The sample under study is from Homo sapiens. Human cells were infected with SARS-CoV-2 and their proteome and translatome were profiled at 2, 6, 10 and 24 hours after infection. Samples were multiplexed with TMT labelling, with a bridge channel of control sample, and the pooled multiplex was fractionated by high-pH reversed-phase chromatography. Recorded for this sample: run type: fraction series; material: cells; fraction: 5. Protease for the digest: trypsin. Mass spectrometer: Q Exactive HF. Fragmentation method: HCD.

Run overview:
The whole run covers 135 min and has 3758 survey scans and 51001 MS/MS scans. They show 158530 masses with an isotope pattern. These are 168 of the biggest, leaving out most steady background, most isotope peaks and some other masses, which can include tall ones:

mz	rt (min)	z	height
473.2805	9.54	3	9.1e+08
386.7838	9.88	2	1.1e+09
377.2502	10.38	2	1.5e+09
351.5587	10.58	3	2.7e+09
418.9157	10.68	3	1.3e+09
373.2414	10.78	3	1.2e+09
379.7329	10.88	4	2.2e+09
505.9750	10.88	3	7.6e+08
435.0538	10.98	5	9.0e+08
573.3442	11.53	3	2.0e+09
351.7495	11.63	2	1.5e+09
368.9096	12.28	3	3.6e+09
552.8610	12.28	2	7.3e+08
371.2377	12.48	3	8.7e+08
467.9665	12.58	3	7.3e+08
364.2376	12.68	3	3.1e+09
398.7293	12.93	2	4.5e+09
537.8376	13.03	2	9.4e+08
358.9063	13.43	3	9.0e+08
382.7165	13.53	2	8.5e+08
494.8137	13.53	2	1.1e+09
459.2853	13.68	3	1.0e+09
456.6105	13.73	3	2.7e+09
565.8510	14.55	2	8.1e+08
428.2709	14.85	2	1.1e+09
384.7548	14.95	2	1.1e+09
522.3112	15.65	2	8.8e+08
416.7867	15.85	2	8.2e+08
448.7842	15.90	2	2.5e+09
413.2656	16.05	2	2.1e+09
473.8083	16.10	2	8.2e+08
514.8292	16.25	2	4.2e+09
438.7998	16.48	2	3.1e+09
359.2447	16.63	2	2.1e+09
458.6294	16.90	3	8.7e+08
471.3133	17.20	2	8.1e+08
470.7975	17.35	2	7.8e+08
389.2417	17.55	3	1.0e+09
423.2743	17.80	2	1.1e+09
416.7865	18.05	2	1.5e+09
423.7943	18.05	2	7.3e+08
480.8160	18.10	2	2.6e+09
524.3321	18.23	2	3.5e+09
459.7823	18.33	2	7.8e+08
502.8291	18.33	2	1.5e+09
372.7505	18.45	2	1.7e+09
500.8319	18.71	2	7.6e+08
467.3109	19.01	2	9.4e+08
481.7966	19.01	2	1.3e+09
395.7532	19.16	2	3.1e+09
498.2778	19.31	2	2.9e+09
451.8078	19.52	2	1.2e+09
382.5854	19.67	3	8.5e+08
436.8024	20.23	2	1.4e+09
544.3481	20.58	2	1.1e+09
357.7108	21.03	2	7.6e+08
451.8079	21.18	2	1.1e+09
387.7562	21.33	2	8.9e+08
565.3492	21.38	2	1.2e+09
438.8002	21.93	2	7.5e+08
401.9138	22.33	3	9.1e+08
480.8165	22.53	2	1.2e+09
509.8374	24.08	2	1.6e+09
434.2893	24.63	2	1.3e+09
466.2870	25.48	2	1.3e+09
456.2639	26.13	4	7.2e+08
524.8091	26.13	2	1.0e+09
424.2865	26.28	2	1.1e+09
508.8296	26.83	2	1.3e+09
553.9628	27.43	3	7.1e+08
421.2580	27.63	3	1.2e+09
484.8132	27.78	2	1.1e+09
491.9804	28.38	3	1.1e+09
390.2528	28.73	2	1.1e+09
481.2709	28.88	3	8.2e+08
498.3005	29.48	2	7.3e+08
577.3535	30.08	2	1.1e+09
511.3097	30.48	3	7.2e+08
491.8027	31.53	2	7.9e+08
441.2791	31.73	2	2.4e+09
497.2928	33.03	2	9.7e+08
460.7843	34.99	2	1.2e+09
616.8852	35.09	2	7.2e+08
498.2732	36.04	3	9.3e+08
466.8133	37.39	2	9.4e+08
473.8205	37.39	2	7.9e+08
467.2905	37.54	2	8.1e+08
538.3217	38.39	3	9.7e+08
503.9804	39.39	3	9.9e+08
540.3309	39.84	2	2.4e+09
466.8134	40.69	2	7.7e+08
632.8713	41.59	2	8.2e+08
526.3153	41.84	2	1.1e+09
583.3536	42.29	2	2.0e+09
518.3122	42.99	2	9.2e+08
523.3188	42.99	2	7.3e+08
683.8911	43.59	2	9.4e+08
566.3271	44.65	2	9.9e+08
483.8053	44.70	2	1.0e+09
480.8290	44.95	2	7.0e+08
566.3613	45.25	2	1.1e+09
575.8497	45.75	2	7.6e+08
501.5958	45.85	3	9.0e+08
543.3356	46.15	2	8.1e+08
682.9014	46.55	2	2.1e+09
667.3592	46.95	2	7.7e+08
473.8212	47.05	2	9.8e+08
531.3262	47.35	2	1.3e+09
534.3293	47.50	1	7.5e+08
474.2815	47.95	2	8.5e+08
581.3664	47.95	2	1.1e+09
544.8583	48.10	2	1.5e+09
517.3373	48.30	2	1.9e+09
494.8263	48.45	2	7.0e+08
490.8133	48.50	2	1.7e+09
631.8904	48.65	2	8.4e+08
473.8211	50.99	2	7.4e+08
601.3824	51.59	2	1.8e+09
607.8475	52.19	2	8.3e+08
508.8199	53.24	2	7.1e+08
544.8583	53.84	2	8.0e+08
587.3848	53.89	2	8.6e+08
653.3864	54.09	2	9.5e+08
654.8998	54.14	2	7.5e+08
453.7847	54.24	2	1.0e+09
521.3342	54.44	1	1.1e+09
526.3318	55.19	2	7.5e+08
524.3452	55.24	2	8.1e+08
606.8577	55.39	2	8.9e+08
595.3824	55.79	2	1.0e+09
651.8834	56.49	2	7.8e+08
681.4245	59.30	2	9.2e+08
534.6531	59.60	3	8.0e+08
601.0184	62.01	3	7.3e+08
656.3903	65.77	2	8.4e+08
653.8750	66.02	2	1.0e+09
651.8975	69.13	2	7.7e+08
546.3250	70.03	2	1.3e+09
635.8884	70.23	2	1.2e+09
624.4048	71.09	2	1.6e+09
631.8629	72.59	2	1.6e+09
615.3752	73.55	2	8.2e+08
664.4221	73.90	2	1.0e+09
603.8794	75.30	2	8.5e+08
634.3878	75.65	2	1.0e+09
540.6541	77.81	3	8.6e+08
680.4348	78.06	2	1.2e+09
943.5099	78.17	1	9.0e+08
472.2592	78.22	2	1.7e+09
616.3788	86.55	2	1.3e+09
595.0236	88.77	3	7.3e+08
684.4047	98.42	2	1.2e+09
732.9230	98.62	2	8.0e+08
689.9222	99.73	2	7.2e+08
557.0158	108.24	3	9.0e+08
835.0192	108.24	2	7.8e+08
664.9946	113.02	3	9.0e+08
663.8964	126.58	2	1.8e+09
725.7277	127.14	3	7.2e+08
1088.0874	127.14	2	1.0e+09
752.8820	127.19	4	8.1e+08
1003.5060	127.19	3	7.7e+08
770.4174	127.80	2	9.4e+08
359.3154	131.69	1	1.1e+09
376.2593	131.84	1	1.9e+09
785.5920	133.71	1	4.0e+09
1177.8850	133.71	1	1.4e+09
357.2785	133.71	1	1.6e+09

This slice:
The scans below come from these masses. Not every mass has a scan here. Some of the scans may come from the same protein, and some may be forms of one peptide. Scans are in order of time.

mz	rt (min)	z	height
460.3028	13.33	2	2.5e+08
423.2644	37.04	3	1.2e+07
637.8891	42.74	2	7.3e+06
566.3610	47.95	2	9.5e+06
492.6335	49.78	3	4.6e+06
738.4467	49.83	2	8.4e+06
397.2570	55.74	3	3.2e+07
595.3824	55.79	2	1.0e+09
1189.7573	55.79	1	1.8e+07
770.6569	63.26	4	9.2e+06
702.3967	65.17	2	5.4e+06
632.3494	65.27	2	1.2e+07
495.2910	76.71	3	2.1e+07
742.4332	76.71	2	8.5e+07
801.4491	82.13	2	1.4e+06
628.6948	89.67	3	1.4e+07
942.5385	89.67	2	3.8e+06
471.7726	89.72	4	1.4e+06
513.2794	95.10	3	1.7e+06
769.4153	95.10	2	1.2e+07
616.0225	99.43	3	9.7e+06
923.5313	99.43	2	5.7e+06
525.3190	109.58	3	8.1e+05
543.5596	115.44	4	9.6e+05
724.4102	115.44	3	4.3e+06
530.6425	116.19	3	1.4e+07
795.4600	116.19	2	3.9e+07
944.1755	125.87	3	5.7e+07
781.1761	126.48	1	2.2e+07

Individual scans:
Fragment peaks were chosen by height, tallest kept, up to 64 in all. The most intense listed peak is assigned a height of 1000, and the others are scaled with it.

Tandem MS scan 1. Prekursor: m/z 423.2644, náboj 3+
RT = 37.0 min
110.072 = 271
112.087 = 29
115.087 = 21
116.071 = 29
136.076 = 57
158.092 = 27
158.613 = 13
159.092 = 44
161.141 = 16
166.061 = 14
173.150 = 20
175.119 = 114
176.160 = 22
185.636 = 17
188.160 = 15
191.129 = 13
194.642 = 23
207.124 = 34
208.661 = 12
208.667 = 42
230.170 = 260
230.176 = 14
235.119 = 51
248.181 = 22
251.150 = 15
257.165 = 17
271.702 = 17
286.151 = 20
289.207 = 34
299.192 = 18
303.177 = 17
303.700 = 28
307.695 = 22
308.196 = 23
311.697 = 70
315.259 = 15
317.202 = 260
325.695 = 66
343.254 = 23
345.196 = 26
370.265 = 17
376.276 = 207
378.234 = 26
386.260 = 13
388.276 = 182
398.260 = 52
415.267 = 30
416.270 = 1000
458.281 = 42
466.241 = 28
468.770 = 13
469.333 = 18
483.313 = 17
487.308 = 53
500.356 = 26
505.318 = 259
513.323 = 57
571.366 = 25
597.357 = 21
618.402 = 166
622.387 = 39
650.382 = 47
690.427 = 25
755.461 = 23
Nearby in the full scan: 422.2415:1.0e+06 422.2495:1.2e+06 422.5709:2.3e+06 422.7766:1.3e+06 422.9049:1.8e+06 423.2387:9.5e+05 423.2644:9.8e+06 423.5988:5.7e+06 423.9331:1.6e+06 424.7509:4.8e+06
Proposed sequence: (tmt)-SVPHLQ(deam)K(tmt)
P(correct): 0.99
Fragment assignments:
  110.07 H immonium
  207.12 internal PH-CO
  230.17 cleaved tag
  235.12 internal PH
  251.15 internal HL
  289.21 a(1)
  317.20 b(1)
  325.70 b(4)++
  376.28 y(1)
  378.23 y(4)++
  388.28 a(2)
  398.26 b(2)-H2O
  416.27 b(2)
  487.31 y(2)-H2O
  505.32 y(2)
  513.32 b(3)
  618.40 y(3)
  622.39 a(4)
  650.38 b(4)
  755.46 y(4)

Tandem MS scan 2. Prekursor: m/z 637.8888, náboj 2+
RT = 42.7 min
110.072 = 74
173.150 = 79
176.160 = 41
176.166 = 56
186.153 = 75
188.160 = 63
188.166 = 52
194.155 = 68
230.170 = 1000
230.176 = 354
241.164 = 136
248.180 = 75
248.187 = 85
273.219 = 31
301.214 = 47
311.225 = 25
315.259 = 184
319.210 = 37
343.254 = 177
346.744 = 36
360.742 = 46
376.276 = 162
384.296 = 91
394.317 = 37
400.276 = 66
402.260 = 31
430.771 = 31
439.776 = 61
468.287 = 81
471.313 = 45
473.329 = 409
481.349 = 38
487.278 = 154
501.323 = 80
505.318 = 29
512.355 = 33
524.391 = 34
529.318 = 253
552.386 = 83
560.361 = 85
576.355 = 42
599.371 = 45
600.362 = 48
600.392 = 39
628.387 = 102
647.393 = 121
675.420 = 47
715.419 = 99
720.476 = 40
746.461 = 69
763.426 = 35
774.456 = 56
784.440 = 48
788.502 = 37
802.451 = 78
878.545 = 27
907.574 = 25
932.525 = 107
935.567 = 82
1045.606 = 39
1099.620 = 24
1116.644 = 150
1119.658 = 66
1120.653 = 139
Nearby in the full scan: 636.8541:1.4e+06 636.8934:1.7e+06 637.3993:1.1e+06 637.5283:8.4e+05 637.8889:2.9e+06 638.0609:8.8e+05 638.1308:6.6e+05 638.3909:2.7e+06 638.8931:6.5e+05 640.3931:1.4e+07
Proposed sequence: (tmt)-IGEVSSPK(tmt)
P(correct): 0.99
Fragment assignments:
  230.17 cleaved tag
  315.26 a(1)
  343.25 b(1)
  376.28 y(1)
  400.28 b(2)
  473.33 y(2)
  501.32 a(3)
  529.32 b(3)
  560.36 y(3)
  600.39 a(4)
  628.39 b(4)
  647.39 y(4)
  715.42 b(5)
  746.46 y(5)
  774.46 a(6)
  784.44 b(6)-H2O
  802.45 b(6)
  932.53 y(7)

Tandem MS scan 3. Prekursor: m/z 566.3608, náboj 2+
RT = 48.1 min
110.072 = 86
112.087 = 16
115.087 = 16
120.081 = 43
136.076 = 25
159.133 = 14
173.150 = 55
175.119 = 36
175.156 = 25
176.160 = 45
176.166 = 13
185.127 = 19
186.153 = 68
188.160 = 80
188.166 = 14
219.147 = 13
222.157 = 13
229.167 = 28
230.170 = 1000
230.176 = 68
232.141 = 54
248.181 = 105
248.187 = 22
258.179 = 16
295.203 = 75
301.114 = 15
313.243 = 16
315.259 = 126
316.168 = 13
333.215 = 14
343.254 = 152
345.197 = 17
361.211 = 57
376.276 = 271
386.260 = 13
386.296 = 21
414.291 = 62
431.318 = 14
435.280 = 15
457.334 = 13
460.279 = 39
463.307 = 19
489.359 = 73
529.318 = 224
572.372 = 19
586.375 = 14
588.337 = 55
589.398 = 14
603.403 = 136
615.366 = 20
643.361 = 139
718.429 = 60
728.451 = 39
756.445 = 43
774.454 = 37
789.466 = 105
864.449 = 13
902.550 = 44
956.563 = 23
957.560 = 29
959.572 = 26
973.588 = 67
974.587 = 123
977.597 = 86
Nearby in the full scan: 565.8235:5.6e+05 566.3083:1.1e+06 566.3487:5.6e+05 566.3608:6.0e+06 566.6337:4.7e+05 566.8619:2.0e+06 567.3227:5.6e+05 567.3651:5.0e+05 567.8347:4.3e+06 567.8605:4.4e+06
Proposed sequence: (tmt)-VEAGGLK(tmt)
P(correct): 0.70
Close rivals: something unlisted (confidence 0.30)
Fragment assignments:
  230.17 cleaved tag
  376.28 y(1)
  489.36 y(2)
  529.32 b(3)
  586.38 y(4)-NH3
  603.40 y(4)
  615.37 a(5)
  643.36 b(5)
  728.45 a(6)
  756.45 b(6)

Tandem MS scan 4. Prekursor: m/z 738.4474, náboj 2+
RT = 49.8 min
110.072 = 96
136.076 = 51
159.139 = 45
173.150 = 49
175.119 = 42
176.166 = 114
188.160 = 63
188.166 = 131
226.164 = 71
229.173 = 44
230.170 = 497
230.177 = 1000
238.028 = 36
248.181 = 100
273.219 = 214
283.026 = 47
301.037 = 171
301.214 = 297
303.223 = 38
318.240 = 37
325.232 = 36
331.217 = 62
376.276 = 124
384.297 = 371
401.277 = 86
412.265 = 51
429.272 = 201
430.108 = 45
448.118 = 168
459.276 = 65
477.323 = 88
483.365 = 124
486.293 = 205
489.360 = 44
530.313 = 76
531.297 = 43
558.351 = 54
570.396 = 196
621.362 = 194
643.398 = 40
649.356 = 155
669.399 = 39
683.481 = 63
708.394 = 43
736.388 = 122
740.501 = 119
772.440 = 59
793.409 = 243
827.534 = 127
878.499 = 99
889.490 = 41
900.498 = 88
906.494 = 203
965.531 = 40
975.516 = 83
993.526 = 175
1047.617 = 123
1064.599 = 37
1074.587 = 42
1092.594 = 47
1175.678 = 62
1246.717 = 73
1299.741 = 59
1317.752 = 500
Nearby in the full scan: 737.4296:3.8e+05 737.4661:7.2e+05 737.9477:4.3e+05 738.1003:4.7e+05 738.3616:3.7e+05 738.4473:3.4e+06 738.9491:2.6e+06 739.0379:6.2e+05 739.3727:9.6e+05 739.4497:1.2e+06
Proposed sequence: (tmt)-TQALEQVTK(tmt)
P(correct): 0.90
Fragment assignments:
  230.17 cleaved tag
  303.22 a(1)
  331.22 b(1)
  376.28 y(1)
  459.28 b(2)
  477.32 y(2)
  530.31 b(3)
  643.40 b(4)
  772.44 b(5)
  900.50 b(6)

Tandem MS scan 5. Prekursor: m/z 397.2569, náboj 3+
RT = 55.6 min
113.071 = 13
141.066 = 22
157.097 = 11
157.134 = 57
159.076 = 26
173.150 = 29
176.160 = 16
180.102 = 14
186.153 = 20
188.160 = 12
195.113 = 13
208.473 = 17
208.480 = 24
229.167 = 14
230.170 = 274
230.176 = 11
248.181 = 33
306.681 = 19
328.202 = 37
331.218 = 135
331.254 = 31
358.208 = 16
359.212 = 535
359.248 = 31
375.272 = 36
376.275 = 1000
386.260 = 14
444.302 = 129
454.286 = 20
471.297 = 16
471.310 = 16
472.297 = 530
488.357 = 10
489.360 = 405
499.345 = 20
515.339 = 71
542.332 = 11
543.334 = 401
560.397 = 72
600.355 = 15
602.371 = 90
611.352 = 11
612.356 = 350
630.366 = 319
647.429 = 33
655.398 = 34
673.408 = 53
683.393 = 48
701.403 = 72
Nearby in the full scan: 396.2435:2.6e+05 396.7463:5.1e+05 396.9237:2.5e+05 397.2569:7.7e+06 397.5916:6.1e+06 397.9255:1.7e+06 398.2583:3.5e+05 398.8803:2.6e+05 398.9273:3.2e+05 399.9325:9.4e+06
Proposed sequence: (tmt)-ELASALK(tmt)
P(correct): 0.85
Close rivals: (tmt)-ELASAIK(tmt) (confidence 0.10)
I/L variants: identical fragment masses.
Fragment assignments for the first candidate:
  141.07 internal AS-H2O
  159.08 internal AS
  230.17 cleaved tag
  331.22 a(1)
  359.21 b(1)
  359.25 y(1)-NH3
  376.28 y(1)
  444.30 a(2)
  454.29 b(2)-H2O
  472.30 b(2)
  489.36 y(2)
  515.34 a(3)
  543.33 b(3)
  560.40 y(3)
  602.37 a(4)
  612.36 b(4)-H2O
  630.37 b(4)
  647.43 y(4)
  673.41 a(5)
  683.39 b(5)-H2O
  701.40 b(5)

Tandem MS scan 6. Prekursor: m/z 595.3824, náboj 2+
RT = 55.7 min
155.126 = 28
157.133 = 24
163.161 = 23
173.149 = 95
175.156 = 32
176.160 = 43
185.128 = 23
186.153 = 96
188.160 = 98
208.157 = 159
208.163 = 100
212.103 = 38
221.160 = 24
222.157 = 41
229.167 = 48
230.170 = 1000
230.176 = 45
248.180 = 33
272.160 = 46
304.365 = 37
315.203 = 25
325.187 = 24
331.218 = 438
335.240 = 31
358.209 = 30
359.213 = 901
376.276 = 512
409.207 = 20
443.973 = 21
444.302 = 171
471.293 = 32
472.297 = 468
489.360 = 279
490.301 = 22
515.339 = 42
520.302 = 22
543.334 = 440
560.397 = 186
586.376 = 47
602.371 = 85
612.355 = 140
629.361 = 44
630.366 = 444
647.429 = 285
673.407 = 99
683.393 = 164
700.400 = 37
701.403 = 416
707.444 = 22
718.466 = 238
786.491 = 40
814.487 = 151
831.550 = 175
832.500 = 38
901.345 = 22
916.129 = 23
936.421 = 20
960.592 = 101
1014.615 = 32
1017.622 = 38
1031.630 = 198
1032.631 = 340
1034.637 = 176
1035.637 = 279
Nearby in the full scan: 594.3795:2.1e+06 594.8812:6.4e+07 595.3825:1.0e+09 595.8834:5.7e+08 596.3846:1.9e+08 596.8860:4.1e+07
The same neutral mass as scan 5, at another charge and at about the same time. Shared peaks include that scan's b(2), b(3), b(4), b(5), y(1), y(2), y(3) and y(4).
Proposed sequence: (tmt)-ELASALK(tmt)
P(correct): 0.85
Close rivals: (tmt)-ELASAIK(tmt) (confidence 0.10)
I/L variants: identical fragment masses.
Fragment assignments for the first candidate:
  157.13 internal LA-CO
  185.13 internal LA
  230.17 cleaved tag
  272.16 internal LAS
  331.22 a(1)
  359.21 b(1)
  376.28 y(1)
  444.30 a(2)
  472.30 b(2)
  489.36 y(2)
  515.34 a(3)
  543.33 b(3)
  560.40 y(3)
  586.38 prec-H2O++
  602.37 a(4)
  612.36 b(4)-H2O
  630.37 b(4)
  647.43 y(4)
  673.41 a(5)
  683.39 b(5)-H2O
  701.40 b(5)
  718.47 y(5)
  786.49 a(6)
  814.49 b(6)
  831.55 y(6)

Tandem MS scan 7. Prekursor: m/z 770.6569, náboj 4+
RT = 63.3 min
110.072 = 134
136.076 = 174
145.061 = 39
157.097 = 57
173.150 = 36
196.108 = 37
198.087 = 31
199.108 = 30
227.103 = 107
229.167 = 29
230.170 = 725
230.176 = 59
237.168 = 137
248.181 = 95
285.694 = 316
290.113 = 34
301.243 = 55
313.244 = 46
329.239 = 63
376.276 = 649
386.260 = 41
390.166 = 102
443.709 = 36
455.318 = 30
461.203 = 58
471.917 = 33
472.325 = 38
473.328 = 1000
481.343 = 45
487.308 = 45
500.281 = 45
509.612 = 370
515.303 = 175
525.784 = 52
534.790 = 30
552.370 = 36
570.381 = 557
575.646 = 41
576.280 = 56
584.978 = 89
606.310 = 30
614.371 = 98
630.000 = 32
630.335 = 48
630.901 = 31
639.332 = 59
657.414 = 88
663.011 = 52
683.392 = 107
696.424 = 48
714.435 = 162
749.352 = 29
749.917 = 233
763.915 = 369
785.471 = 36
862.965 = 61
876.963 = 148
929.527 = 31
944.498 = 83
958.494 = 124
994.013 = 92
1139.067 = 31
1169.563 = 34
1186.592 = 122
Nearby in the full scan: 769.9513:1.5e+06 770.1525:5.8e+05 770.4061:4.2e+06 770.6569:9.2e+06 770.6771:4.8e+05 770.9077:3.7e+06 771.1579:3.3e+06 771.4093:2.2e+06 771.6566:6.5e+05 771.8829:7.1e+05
Proposed sequence: (tmt)-LDREQQDEHILEVTVTDN(deam)GSPPK(tmt)
P(correct): 0.90
Fragment assignments:
  110.07 H immonium
  145.06 internal GS
  230.17 cleaved tag
  237.17 y(2)++
  285.69 y(3)++
  376.28 y(1)
  455.32 y(2)-H2O
  473.33 y(2)
  552.37 y(3)-H2O
  570.38 y(3)
  657.41 y(4)
  696.42 y(5)-H2O
  714.44 y(5)

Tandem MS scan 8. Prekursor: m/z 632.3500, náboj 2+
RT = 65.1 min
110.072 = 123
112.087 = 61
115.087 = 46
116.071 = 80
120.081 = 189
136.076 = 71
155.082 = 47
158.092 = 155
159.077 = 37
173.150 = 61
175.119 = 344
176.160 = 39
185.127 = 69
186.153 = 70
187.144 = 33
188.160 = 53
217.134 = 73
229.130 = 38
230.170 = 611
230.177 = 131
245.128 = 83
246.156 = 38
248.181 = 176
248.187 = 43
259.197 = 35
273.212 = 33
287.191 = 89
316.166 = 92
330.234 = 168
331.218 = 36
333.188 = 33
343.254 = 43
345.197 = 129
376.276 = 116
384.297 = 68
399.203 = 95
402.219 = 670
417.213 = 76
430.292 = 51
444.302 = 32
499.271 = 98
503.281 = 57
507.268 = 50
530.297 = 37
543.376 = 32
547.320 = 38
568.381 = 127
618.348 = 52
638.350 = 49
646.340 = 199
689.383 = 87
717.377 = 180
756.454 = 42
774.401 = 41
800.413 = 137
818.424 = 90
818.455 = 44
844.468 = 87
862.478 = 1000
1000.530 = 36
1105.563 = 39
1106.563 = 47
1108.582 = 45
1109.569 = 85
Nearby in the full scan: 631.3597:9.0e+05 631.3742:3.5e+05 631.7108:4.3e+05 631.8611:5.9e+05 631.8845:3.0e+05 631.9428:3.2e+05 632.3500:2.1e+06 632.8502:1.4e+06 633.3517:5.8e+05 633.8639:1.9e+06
Proposed sequence: (tmt)-GDPFATLSAR
P(correct): 0.99
Fragment assignments:
  112.09 R-NH3 immonium
  120.08 F immonium
  158.09 y(1)-NH3
  159.08 internal SA
  175.12 y(1)
  217.13 internal PF-CO
  229.13 y(2)-NH3
  230.17 cleaved tag
  245.13 internal PF
  246.16 y(2)
  259.20 a(1)
  287.19 b(1)
  316.17 internal PFA
  333.19 y(3)
  402.22 b(2)
  417.21 internal PFAT
  499.27 b(3)
  530.30 y(5)-NH3
  547.32 y(5)
  618.35 a(4)
  646.34 b(4)
  689.38 a(5)
  717.38 b(5)
  800.41 b(6)-H2O
  818.42 b(6)
  844.47 y(8)-H2O
  862.48 y(8)
  1000.53 b(8)-H2O

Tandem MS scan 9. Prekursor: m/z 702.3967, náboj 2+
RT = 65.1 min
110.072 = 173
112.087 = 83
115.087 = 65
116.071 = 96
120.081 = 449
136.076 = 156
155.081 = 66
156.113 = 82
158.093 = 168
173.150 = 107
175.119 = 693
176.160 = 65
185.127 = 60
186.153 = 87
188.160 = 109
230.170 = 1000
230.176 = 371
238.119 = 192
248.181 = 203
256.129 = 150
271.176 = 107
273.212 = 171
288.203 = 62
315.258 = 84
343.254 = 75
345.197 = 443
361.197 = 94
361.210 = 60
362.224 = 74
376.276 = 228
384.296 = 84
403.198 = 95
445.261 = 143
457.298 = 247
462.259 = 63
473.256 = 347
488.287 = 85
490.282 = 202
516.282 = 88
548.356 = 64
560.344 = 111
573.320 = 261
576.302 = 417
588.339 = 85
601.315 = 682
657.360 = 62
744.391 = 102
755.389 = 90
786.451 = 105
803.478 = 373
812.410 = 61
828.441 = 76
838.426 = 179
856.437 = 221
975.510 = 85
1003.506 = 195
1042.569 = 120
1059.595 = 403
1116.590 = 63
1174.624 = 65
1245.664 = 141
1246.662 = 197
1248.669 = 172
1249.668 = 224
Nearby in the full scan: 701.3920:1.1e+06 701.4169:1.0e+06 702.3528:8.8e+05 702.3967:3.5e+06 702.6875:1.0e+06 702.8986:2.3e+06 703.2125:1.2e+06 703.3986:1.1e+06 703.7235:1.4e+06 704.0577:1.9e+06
Proposed sequence: (tmt)-DQQPGTFLLR
P(correct): 0.99
Fragment assignments:
  112.09 R-NH3 immonium
  120.08 F immonium
  155.08 internal PG
  158.09 y(1)-NH3
  175.12 y(1)
  230.17 cleaved tag
  238.12 internal PGT-H2O
  256.13 internal PGT
  271.18 y(2)-NH3
  288.20 y(2)
  345.20 b(1)
  403.20 internal PGTF
  445.26 a(2)
  473.26 b(2)
  516.28 internal PGTFL
  548.36 y(4)
  573.32 a(3)
  601.32 b(3)
  755.39 b(5)
  786.45 y(7)-NH3
  803.48 y(7)
  828.44 a(6)
  838.43 b(6)-H2O
  856.44 b(6)
  975.51 a(7)
  1003.51 b(7)
  1042.57 y(9)-NH3
  1059.60 y(9)
  1116.59 b(8)

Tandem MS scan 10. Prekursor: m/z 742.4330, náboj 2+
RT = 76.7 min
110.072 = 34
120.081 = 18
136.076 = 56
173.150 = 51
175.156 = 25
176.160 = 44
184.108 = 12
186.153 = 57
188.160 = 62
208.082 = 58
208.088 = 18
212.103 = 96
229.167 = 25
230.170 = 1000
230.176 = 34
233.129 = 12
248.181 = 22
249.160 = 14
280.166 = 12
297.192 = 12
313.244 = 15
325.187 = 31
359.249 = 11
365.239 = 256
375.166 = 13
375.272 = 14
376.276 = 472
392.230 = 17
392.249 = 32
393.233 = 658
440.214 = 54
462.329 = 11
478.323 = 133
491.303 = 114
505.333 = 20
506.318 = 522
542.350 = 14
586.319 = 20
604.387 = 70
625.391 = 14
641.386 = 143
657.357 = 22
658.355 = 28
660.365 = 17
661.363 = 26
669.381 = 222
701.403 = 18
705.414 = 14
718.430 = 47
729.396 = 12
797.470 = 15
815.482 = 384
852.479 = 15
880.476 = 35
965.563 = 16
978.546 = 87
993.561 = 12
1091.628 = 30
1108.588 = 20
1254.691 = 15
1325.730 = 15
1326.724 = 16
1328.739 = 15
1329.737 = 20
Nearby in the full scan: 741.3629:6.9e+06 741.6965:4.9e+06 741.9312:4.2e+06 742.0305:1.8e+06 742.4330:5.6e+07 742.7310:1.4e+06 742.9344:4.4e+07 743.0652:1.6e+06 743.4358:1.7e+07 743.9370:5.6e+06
Proposed sequence: (tmt)-YLYPNIDK(tmt)
P(correct): 0.99
Fragment assignments:
  136.08 Y immonium
  184.11 internal PN-CO
  212.10 internal PN
  230.17 cleaved tag
  325.19 internal PNI
  359.25 y(1)-NH3
  365.24 a(1)
  375.17 internal YPN
  376.28 y(1)
  393.23 b(1)
  440.21 internal PNID
  478.32 a(2)
  491.30 y(2)
  506.32 b(2)
  604.39 y(3)
  641.39 a(3)
  669.38 b(3)
  701.40 y(4)-NH3
  718.43 y(4)
  797.47 y(5)-H2O
  815.48 y(5)
  852.48 a(5)
  880.48 b(5)
  965.56 a(6)
  978.55 y(6)
  993.56 b(6)
  1091.63 y(7)
  1108.59 b(7)

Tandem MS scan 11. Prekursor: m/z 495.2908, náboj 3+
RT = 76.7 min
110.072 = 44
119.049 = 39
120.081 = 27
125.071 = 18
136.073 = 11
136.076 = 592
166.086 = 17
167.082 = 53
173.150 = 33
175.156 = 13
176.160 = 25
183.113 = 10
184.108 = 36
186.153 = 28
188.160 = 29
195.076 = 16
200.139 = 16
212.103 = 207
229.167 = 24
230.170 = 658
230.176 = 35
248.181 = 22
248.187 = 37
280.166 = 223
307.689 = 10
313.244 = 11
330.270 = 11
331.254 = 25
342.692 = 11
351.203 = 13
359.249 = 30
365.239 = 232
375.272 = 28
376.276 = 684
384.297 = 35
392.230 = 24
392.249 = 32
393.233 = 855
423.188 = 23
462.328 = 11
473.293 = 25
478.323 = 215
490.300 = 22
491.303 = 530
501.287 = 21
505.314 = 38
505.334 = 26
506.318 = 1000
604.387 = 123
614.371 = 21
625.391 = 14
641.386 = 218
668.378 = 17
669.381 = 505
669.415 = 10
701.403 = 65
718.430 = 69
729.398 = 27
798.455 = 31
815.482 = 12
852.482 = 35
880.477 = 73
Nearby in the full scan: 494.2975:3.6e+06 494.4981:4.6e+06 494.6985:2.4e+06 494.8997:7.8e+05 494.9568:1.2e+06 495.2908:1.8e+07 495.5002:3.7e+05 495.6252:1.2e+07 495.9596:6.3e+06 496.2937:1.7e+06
Same neutral mass as scan 10, in a different charge state and at about the same time. Shared peaks include that scan's b(2), b(3), b(5), y(1), y(2), y(3), y(4) and y(5).
Proposed sequence: (tmt)-YLYPNIDK(tmt)
P(correct): 0.99
Fragment assignments:
  136.08 Y immonium
  184.11 internal PN-CO
  212.10 internal PN
  230.17 cleaved tag
  351.20 y(4)-NH3++
  359.25 y(1)-NH3
  365.24 a(1)
  376.28 y(1)
  393.23 b(1)
  473.29 y(2)-H2O
  478.32 a(2)
  491.30 y(2)
  506.32 b(2)
  604.39 y(3)
  641.39 a(3)
  669.38 b(3)
  701.40 y(4)-NH3
  718.43 y(4)
  798.46 y(5)-NH3
  815.48 y(5)
  852.48 a(5)
  880.48 b(5)

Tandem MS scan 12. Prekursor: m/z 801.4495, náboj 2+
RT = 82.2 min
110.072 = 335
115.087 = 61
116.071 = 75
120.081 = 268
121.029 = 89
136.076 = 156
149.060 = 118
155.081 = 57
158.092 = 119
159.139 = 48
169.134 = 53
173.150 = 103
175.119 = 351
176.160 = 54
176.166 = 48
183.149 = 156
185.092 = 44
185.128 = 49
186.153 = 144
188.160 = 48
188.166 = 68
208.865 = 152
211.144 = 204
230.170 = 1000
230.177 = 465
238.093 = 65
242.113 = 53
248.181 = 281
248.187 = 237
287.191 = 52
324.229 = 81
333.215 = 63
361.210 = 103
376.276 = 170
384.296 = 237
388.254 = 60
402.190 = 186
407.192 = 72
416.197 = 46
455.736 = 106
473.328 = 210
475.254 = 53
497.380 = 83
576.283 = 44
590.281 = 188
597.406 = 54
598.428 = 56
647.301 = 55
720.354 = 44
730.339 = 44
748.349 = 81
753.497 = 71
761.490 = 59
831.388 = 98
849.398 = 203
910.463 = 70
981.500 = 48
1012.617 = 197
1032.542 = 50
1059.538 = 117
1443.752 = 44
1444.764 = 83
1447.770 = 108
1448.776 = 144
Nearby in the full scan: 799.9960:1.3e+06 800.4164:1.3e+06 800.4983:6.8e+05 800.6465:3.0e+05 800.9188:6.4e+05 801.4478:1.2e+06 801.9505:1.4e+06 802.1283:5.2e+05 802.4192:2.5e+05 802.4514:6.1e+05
Proposed sequence: (tmt)-MNDGTTPLILAAR
P(correct): 0.99
Fragment assignments:
  158.09 y(1)-NH3
  175.12 y(1)
  230.17 cleaved tag
  324.23 internal PLI
  333.22 a(1)
  361.21 b(1)
  475.25 b(2)
  590.28 b(3)
  647.30 b(4)
  720.35 a(5)
  730.34 b(5)-H2O
  748.35 b(5)
  753.50 y(7)
  831.39 b(6)-H2O
  849.40 b(6)
  1012.62 y(10)
  1059.54 b(8)

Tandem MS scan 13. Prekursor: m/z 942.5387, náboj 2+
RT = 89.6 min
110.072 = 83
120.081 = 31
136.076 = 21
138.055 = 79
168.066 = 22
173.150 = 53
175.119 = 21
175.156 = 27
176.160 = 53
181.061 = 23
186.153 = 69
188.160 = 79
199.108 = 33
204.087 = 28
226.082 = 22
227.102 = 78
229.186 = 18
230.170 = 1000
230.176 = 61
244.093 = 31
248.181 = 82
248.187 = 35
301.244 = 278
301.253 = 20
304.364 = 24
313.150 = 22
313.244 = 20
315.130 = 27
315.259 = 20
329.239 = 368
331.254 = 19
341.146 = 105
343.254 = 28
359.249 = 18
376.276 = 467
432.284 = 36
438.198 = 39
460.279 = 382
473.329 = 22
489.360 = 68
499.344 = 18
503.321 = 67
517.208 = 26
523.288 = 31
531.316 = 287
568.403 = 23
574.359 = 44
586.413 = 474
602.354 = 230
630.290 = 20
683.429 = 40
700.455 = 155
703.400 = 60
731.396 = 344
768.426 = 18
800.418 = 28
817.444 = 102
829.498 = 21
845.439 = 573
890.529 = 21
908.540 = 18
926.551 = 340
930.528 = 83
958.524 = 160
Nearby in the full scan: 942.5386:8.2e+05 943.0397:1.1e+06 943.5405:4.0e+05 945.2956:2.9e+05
Proposed sequence: (tmt)-VMAAENIPENPLK(tmt)
P(correct): 0.99
Fragment assignments:
  199.11 internal PE-CO
  226.08 internal EN-H2O
  227.10 internal PE
  230.17 cleaved tag
  244.09 internal EN
  301.24 a(1)
  315.13 internal AEN
  329.24 b(1)
  341.15 internal PEN
  359.25 y(1)-NH3
  376.28 y(1)
  432.28 a(2)
  438.20 internal PENP
  460.28 b(2)
  489.36 y(2)
  503.32 a(3)
  531.32 b(3)
  568.40 y(3)-H2O
  574.36 a(4)
  586.41 y(3)
  602.35 b(4)
  683.43 y(4)-NH3
  700.46 y(4)
  703.40 a(5)
  731.40 b(5)
  817.44 a(6)
  829.50 y(5)
  845.44 b(6)
  908.54 y(6)-H2O
  926.55 y(6)
  930.53 a(7)
  958.52 b(7)

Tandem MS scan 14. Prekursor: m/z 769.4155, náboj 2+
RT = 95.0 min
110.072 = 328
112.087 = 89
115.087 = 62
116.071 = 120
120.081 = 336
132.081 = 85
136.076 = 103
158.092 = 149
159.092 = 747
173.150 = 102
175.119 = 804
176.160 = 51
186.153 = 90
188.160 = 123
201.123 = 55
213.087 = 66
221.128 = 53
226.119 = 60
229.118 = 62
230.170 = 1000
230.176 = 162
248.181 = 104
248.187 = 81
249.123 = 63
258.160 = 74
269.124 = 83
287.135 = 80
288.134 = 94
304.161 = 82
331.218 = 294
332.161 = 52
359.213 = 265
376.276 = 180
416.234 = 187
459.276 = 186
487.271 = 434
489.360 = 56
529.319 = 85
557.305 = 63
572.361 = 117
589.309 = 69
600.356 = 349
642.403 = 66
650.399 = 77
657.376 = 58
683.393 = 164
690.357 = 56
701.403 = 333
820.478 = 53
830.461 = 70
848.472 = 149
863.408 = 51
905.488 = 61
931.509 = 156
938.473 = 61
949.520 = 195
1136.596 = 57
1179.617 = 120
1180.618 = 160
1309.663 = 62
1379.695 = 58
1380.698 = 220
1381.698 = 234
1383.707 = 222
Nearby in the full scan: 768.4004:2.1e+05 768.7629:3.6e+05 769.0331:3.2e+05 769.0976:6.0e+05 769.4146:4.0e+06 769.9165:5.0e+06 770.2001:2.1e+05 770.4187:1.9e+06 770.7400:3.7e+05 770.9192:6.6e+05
Proposed sequence: (tmt)-EGAITFTWVER
P(correct): 0.99
Fragment assignments:
  112.09 R-NH3 immonium
  120.08 F immonium
  158.09 y(1)-NH3
  159.09 W immonium
  175.12 y(1)
  201.12 internal VE-CO
  221.13 internal TF-CO
  229.12 internal VE
  230.17 cleaved tag
  249.12 internal TF
  287.14 y(2)-NH3
  288.13 internal TW
  304.16 y(2)
  331.22 a(1)
  359.21 b(1)
  416.23 b(2)
  459.28 a(3)
  487.27 b(3)
  572.36 a(4)
  589.31 y(4)
  600.36 b(4)
  683.39 b(5)-H2O
  690.36 y(5)
  701.40 b(5)
  820.48 a(6)
  830.46 b(6)-H2O
  848.47 b(6)
  931.51 b(7)-H2O
  938.47 y(7)
  949.52 b(7)
  1179.62 y(10)
  1180.62 y(10) isotope

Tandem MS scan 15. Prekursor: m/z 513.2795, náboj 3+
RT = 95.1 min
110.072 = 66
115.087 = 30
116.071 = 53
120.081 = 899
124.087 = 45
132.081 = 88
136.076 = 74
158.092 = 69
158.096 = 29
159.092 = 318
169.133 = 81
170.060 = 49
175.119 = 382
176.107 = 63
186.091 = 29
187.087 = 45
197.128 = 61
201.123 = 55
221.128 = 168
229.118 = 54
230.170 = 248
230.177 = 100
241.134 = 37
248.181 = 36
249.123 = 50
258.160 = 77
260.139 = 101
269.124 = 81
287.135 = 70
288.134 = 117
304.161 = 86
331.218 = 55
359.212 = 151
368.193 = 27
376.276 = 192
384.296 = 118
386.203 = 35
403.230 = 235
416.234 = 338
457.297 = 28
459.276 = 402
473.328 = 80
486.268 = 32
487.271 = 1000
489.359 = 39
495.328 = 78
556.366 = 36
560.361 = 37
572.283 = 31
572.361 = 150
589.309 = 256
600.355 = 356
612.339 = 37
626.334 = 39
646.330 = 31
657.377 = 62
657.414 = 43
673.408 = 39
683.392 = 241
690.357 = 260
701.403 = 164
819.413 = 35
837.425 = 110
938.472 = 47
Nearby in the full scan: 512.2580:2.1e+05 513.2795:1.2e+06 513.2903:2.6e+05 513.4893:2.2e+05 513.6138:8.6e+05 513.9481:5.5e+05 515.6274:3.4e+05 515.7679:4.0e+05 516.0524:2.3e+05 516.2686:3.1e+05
The same neutral mass as scan 14, at another charge and at about the same time. The peaks in common include scan 14's b(3), b(4), b(5), y(1), y(2), y(4), y(5) and y(7).
Proposed sequence: (tmt)-EGAITFTWVER
P(correct): 0.99
Fragment assignments:
  120.08 F immonium
  158.09 y(1)-NH3
  159.09 W immonium
  175.12 y(1)
  201.12 internal VE-CO
  221.13 internal TF-CO
  229.12 internal VE
  230.17 cleaved tag
  249.12 internal TF
  260.14 internal TW-CO
  287.14 y(2)-NH3
  288.13 internal TW
  304.16 y(2)
  331.22 a(1)
  359.21 b(1)
  386.20 y(3)-NH3
  403.23 y(3)
  416.23 b(2)
  459.28 a(3)
  487.27 b(3)
  572.28 y(4)-NH3
  572.36 a(4)
  589.31 y(4)
  600.36 b(4)
  673.41 a(5)
  683.39 b(5)-H2O
  690.36 y(5)
  701.40 b(5)
  819.41 y(6)-H2O
  837.43 y(6)
  938.47 y(7)

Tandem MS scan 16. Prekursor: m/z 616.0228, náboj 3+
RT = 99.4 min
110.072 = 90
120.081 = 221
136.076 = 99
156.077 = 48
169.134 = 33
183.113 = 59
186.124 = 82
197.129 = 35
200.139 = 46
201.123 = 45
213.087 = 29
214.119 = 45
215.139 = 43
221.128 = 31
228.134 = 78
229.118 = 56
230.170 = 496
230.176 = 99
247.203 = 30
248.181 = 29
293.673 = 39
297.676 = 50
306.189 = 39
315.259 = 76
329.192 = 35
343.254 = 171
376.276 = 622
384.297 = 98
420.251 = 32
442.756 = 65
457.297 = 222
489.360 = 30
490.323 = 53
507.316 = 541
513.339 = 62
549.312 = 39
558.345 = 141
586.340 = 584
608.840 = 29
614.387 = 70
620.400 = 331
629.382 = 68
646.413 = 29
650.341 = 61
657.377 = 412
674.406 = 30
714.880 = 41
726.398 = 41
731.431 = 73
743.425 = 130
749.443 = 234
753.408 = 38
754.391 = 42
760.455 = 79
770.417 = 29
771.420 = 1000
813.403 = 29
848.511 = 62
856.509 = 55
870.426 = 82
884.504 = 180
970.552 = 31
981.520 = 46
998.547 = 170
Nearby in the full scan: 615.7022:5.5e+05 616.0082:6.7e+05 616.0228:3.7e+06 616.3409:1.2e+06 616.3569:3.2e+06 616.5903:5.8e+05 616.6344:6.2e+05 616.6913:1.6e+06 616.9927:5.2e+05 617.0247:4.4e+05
Proposed sequence: (tmt)-LNEANLNVELMK(tmt)
P(correct): 0.99
Fragment assignments:
  186.12 internal NV-CO
  200.14 internal NL-CO
  201.12 internal VE-CO
  214.12 internal NV
  228.13 internal NL
  229.12 internal VE
  230.17 cleaved tag
  315.26 a(1)
  343.25 b(1)
  376.28 y(1)
  457.30 b(2)
  507.32 y(2)
  558.35 a(3)
  586.34 b(3)
  620.40 y(3)
  629.38 a(4)
  657.38 b(4)
  731.43 y(4)-H2O
  743.43 a(5)
  749.44 y(4)
  753.41 b(5)-H2O
  754.39 b(5)-NH3
  771.42 b(5)
  848.51 y(5)
  856.51 a(6)
  884.50 b(6)
  970.55 a(7)
  981.52 b(7)-NH3
  998.55 b(7)

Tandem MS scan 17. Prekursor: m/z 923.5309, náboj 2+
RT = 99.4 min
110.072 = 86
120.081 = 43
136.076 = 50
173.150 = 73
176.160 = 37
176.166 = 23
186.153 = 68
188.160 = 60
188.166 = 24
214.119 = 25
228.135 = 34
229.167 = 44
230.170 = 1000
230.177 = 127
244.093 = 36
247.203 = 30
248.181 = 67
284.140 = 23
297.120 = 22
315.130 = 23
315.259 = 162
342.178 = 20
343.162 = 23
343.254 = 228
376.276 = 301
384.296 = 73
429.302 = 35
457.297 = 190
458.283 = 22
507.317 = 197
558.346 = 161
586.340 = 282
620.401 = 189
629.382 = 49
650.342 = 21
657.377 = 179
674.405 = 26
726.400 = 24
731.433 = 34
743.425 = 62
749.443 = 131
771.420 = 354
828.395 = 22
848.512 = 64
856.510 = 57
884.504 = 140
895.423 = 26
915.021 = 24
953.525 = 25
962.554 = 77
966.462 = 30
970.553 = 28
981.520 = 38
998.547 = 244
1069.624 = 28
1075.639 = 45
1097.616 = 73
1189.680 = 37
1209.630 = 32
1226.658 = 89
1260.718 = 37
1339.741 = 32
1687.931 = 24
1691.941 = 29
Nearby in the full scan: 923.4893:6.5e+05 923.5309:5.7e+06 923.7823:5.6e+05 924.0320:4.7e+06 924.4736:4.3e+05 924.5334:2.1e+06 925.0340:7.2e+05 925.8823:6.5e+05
The same neutral mass as scan 16, in a different charge state and at about the same time. Shared peaks include scan 16's b(5), b(6), b(7), y(1), y(2), y(3), y(4) and y(5).
Proposed sequence: (tmt)-LNEANLNVELMK(tmt)
P(correct): 0.99
Fragment assignments:
  214.12 internal NV
  228.14 internal NL
  230.17 cleaved tag
  244.09 internal NE
  297.12 internal NEA-H2O
  315.13 internal NEA
  315.26 a(1)
  342.18 internal NLN
  343.16 internal NVE
  343.25 b(1)
  376.28 y(1)
  429.30 a(2)
  457.30 b(2)
  507.32 y(2)
  558.35 a(3)
  586.34 b(3)
  620.40 y(3)
  629.38 a(4)
  657.38 b(4)
  731.43 y(4)-H2O
  743.43 a(5)
  749.44 y(4)
  771.42 b(5)
  848.51 y(5)
  856.51 a(6)
  884.50 b(6)
  915.02 prec-NH3++
  962.55 y(6)
  970.55 a(7)
  981.52 b(7)-NH3
  998.55 b(7)
  1069.62 a(8)
  1075.64 y(7)
  1097.62 b(8)
  1189.68 y(8)
  1209.63 b(9)-NH3
  1226.66 b(9)
  1260.72 y(9)
  1339.74 b(10)

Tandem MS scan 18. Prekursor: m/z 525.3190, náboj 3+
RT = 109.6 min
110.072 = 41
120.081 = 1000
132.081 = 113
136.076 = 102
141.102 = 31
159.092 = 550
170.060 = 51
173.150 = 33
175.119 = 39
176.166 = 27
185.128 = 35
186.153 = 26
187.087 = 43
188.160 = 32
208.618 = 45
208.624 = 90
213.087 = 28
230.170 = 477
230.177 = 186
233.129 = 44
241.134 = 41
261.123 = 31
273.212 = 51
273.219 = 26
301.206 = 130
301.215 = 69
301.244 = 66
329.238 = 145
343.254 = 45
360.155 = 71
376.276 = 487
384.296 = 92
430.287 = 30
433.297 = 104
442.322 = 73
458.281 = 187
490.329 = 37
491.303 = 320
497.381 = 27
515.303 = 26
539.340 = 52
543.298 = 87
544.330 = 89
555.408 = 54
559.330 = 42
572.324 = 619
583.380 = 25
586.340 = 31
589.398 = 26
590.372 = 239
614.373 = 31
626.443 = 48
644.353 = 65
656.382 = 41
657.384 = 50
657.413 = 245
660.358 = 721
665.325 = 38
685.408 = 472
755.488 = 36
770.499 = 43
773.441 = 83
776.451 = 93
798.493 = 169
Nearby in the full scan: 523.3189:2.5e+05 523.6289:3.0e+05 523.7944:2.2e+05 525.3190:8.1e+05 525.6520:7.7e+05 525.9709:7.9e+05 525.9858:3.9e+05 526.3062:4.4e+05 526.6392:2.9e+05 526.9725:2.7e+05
Proposed sequence: (tmt)-VENLLWVDK(tmt)
P(correct): 0.99
Fragment assignments:
  159.09 W immonium
  230.17 cleaved tag
  301.24 a(1)
  329.24 b(1)
  376.28 y(1)
  430.29 a(2)
  458.28 b(2)
  491.30 y(2)
  544.33 a(3)
  572.32 b(3)
  590.37 y(3)
  657.41 a(4)
  685.41 b(4)
  770.50 a(5)
  776.45 y(4)
  798.49 b(5)

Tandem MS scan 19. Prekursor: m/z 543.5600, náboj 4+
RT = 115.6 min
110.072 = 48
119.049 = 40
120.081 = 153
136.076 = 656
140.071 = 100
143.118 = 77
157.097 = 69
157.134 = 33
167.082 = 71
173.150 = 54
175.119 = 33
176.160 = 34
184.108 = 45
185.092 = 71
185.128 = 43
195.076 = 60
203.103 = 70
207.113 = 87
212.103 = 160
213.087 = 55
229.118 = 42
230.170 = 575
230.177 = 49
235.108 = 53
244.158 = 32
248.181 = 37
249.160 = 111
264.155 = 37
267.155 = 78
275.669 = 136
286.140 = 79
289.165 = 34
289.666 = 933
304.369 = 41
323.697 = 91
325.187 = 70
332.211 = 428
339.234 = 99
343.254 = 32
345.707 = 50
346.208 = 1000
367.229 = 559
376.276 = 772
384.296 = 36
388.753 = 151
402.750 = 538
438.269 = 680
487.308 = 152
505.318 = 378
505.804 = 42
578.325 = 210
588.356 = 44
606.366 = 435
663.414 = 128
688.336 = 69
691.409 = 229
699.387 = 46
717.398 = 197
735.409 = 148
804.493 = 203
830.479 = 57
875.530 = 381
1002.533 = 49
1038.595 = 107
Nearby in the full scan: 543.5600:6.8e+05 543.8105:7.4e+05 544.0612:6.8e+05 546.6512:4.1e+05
Proposed sequence: (tmt)-HPNILAYIDGLETEK(tmt)
P(correct): 0.99
Fragment assignments:
  110.07 H immonium
  136.08 Y immonium
  157.13 internal LA-CO
  184.11 internal PN-CO
  185.13 internal LA
  207.11 internal AY-CO
  212.10 internal PN
  229.12 internal ID
  230.17 cleaved tag
  235.11 internal AY
  244.16 y(2)-H2O++
  286.14 internal IDG
  289.67 b(3)++
  325.19 internal PNI
  339.23 a(1)
  346.21 b(4)++
  367.23 b(1)
  376.28 y(1)
  402.75 b(5)++
  438.27 b(6)++
  487.31 y(2)-H2O
  505.32 y(2)
  578.33 b(3)
  588.36 y(3)-H2O
  606.37 y(3)
  663.41 a(4)
  691.41 b(4)
  717.40 y(4)-H2O
  735.41 y(4)
  804.49 b(5)
  830.48 y(5)-H2O
  875.53 b(6)
  1002.53 y(7)-H2O
  1038.60 b(7)

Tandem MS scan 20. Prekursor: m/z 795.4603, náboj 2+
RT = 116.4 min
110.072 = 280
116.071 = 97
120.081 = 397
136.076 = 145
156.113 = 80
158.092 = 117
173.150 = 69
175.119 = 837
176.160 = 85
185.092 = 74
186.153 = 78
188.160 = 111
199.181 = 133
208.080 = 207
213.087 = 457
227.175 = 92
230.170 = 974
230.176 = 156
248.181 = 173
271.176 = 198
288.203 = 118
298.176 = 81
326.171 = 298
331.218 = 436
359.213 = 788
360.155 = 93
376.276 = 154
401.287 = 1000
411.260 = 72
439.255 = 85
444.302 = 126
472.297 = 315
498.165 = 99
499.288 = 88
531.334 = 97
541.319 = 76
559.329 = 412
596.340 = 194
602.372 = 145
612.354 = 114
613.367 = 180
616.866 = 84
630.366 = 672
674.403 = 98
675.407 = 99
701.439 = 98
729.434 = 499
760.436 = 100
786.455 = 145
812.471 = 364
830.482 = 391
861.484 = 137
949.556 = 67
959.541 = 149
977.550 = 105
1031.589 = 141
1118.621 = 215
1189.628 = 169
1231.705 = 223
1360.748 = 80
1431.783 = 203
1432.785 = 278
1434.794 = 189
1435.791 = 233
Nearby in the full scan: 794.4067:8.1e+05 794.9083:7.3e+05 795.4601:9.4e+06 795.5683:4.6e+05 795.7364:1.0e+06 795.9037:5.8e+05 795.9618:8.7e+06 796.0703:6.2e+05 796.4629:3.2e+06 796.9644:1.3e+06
Proposed sequence: (tmt)-ELSAVTFPDIIR
P(correct): 0.99
Fragment assignments:
  120.08 F immonium
  158.09 y(1)-NH3
  175.12 y(1)
  185.09 internal PD-CO
  199.18 internal II-CO
  213.09 internal PD
  227.18 internal II
  230.17 cleaved tag
  271.18 y(2)-NH3
  288.20 y(2)
  326.17 internal PDI
  331.22 a(1)
  359.21 b(1)
  360.16 internal FPD
  401.29 y(3)
  439.26 internal PDII
  444.30 a(2)
  472.30 b(2)
  499.29 y(4)-NH3
  531.33 a(3)
  541.32 b(3)-H2O
  559.33 b(3)
  596.34 y(5)-NH3
  602.37 a(4)
  612.35 b(4)-H2O
  613.37 y(5)
  630.37 b(4)
  701.44 a(5)
  729.43 b(5)
  760.44 y(6)
  786.46 prec-H2O++
  812.47 b(6)-H2O
  830.48 b(6)
  861.48 y(7)
  949.56 a(7)
  959.54 b(7)-H2O
  977.55 b(7)
  1031.59 y(9)
  1118.62 y(10)
  1189.63 b(9)
  1231.71 y(11)

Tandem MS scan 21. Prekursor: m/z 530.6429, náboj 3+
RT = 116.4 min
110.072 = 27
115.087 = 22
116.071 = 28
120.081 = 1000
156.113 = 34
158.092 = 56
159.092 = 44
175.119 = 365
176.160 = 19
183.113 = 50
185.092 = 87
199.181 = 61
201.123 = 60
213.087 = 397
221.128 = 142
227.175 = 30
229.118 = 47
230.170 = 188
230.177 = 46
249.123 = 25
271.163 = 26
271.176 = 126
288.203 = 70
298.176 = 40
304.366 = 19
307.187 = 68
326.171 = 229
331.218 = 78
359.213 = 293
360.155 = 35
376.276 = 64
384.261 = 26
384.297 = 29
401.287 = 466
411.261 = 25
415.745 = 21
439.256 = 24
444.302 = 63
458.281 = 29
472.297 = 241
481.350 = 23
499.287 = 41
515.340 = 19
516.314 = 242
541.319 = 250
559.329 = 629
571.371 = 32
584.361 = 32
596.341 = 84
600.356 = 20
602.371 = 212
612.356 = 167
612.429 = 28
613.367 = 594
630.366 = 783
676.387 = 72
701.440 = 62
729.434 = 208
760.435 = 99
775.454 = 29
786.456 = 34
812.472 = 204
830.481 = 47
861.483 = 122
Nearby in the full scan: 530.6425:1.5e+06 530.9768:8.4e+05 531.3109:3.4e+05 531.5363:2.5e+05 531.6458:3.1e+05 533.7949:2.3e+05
Same neutral mass as scan 20, at another charge and at about the same time. The peaks in common include scan 20's b(5), b(6), y(1), y(2), y(3), y(5), y(6) and y(7).
Proposed sequence: (tmt)-ELSAVTFPDIIR
P(correct): 0.99
Fragment assignments:
  120.08 F immonium
  158.09 y(1)-NH3
  175.12 y(1)
  183.11 internal LS-H2O
  185.09 internal PD-CO
  199.18 internal II-CO
  201.12 internal LS
  213.09 internal PD
  221.13 internal TF-CO
  227.18 internal II
  229.12 internal DI
  230.17 cleaved tag
  249.12 internal TF
  271.18 y(2)-NH3
  288.20 y(2)
  307.19 y(5)++
  326.17 internal PDI
  331.22 a(1)
  359.21 b(1)
  360.16 internal FPD
  384.26 y(3)-NH3
  401.29 y(3)
  439.26 internal PDII
  444.30 a(2)
  472.30 b(2)
  499.29 y(4)-NH3
  516.31 y(4)
  541.32 b(3)-H2O
  559.33 b(3)
  596.34 y(5)-NH3
  602.37 a(4)
  612.36 b(4)-H2O
  613.37 y(5)
  630.37 b(4)
  701.44 a(5)
  729.43 b(5)
  760.44 y(6)
  812.47 b(6)-H2O
  830.48 b(6)
  861.48 y(7)

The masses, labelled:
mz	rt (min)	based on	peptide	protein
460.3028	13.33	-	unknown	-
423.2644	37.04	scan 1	(tmt)-SVPHLQ(deam)K(tmt)	ANXA2 (or a close relative)
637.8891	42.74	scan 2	(tmt)-IGEVSSPK(tmt)	RFC1
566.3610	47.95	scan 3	(tmt)-VEAGGLK(tmt) (uncertain)	SCYL1, if the peptide is right
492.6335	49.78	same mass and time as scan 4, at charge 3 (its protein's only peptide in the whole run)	(tmt)-TQALEQVTK(tmt)	ITPKC (rests on one peptide)
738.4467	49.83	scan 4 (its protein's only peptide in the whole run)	(tmt)-TQALEQVTK(tmt)	ITPKC (rests on one peptide)
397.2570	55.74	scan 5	(tmt)-ELASALK(tmt)	ANXA2 (or a close relative)
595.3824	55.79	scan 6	(tmt)-ELASALK(tmt)	ANXA2 (or a close relative)
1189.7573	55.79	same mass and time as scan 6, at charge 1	(tmt)-ELASALK(tmt)	ANXA2 (or a close relative)
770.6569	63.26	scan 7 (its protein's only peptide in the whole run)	(tmt)-LDREQQDEHILEVTVTDN(deam)GSPPK(tmt)	FAT1 (rests on one peptide)
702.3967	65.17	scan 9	(tmt)-DQQPGTFLLR	STAT1
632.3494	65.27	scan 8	(tmt)-GDPFATLSAR	SCYL1
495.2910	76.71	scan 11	(tmt)-YLYPNIDK(tmt)	STAT1
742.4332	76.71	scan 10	(tmt)-YLYPNIDK(tmt)	STAT1
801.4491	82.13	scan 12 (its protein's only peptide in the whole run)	(tmt)-MNDGTTPLILAAR	NOTCH2 (rests on one peptide)
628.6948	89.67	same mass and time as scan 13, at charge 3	(tmt)-VMAAENIPENPLK(tmt)	STAT1
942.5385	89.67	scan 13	(tmt)-VMAAENIPENPLK(tmt)	STAT1
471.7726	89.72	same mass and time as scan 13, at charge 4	(tmt)-VMAAENIPENPLK(tmt)	STAT1
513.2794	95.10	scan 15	(tmt)-EGAITFTWVER	STAT1
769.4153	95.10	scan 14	(tmt)-EGAITFTWVER	STAT1
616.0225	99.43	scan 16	(tmt)-LNEANLNVELMK(tmt)	SCYL1
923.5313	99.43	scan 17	(tmt)-LNEANLNVELMK(tmt)	SCYL1
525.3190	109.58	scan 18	(tmt)-VENLLWVDK(tmt)	RFC1
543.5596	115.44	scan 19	(tmt)-HPNILAYIDGLETEK(tmt)	SCYL1
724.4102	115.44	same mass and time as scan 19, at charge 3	(tmt)-HPNILAYIDGLETEK(tmt)	SCYL1
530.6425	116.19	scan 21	(tmt)-ELSAVTFPDIIR	STAT1
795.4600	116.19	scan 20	(tmt)-ELSAVTFPDIIR	STAT1
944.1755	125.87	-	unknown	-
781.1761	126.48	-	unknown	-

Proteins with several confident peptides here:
- Scans 1, 5 and 6: 2 peptides of Annexin A2 (ANXA2, P07355). These scans cover residues 82-88 and 221-227 of its 339 residues. Each could also come from a close relative.
- Scans 2 and 18: 2 peptides of Replication factor C subunit 1 (RFC1, P35251). These scans cover residues 307-314 and 581-589 of its 1148 residues.
- Scans 8, 16, 17 and 19: 3 peptides of N-terminal kinase-like protein (SCYL1, Q96KG9). These scans cover residues 73-87, 419-430 and 736-745 of its 808 residues. Scan 3 may belong here too.
- Scans 9, 10, 11, 13, 14, 15, 20 and 21: 5 peptides of Signal transducer and activator of transcription 1-alpha/beta (STAT1, P42224). These scans cover residues 593-602, 609-619, 638-649 and 653-673 of its 750 residues.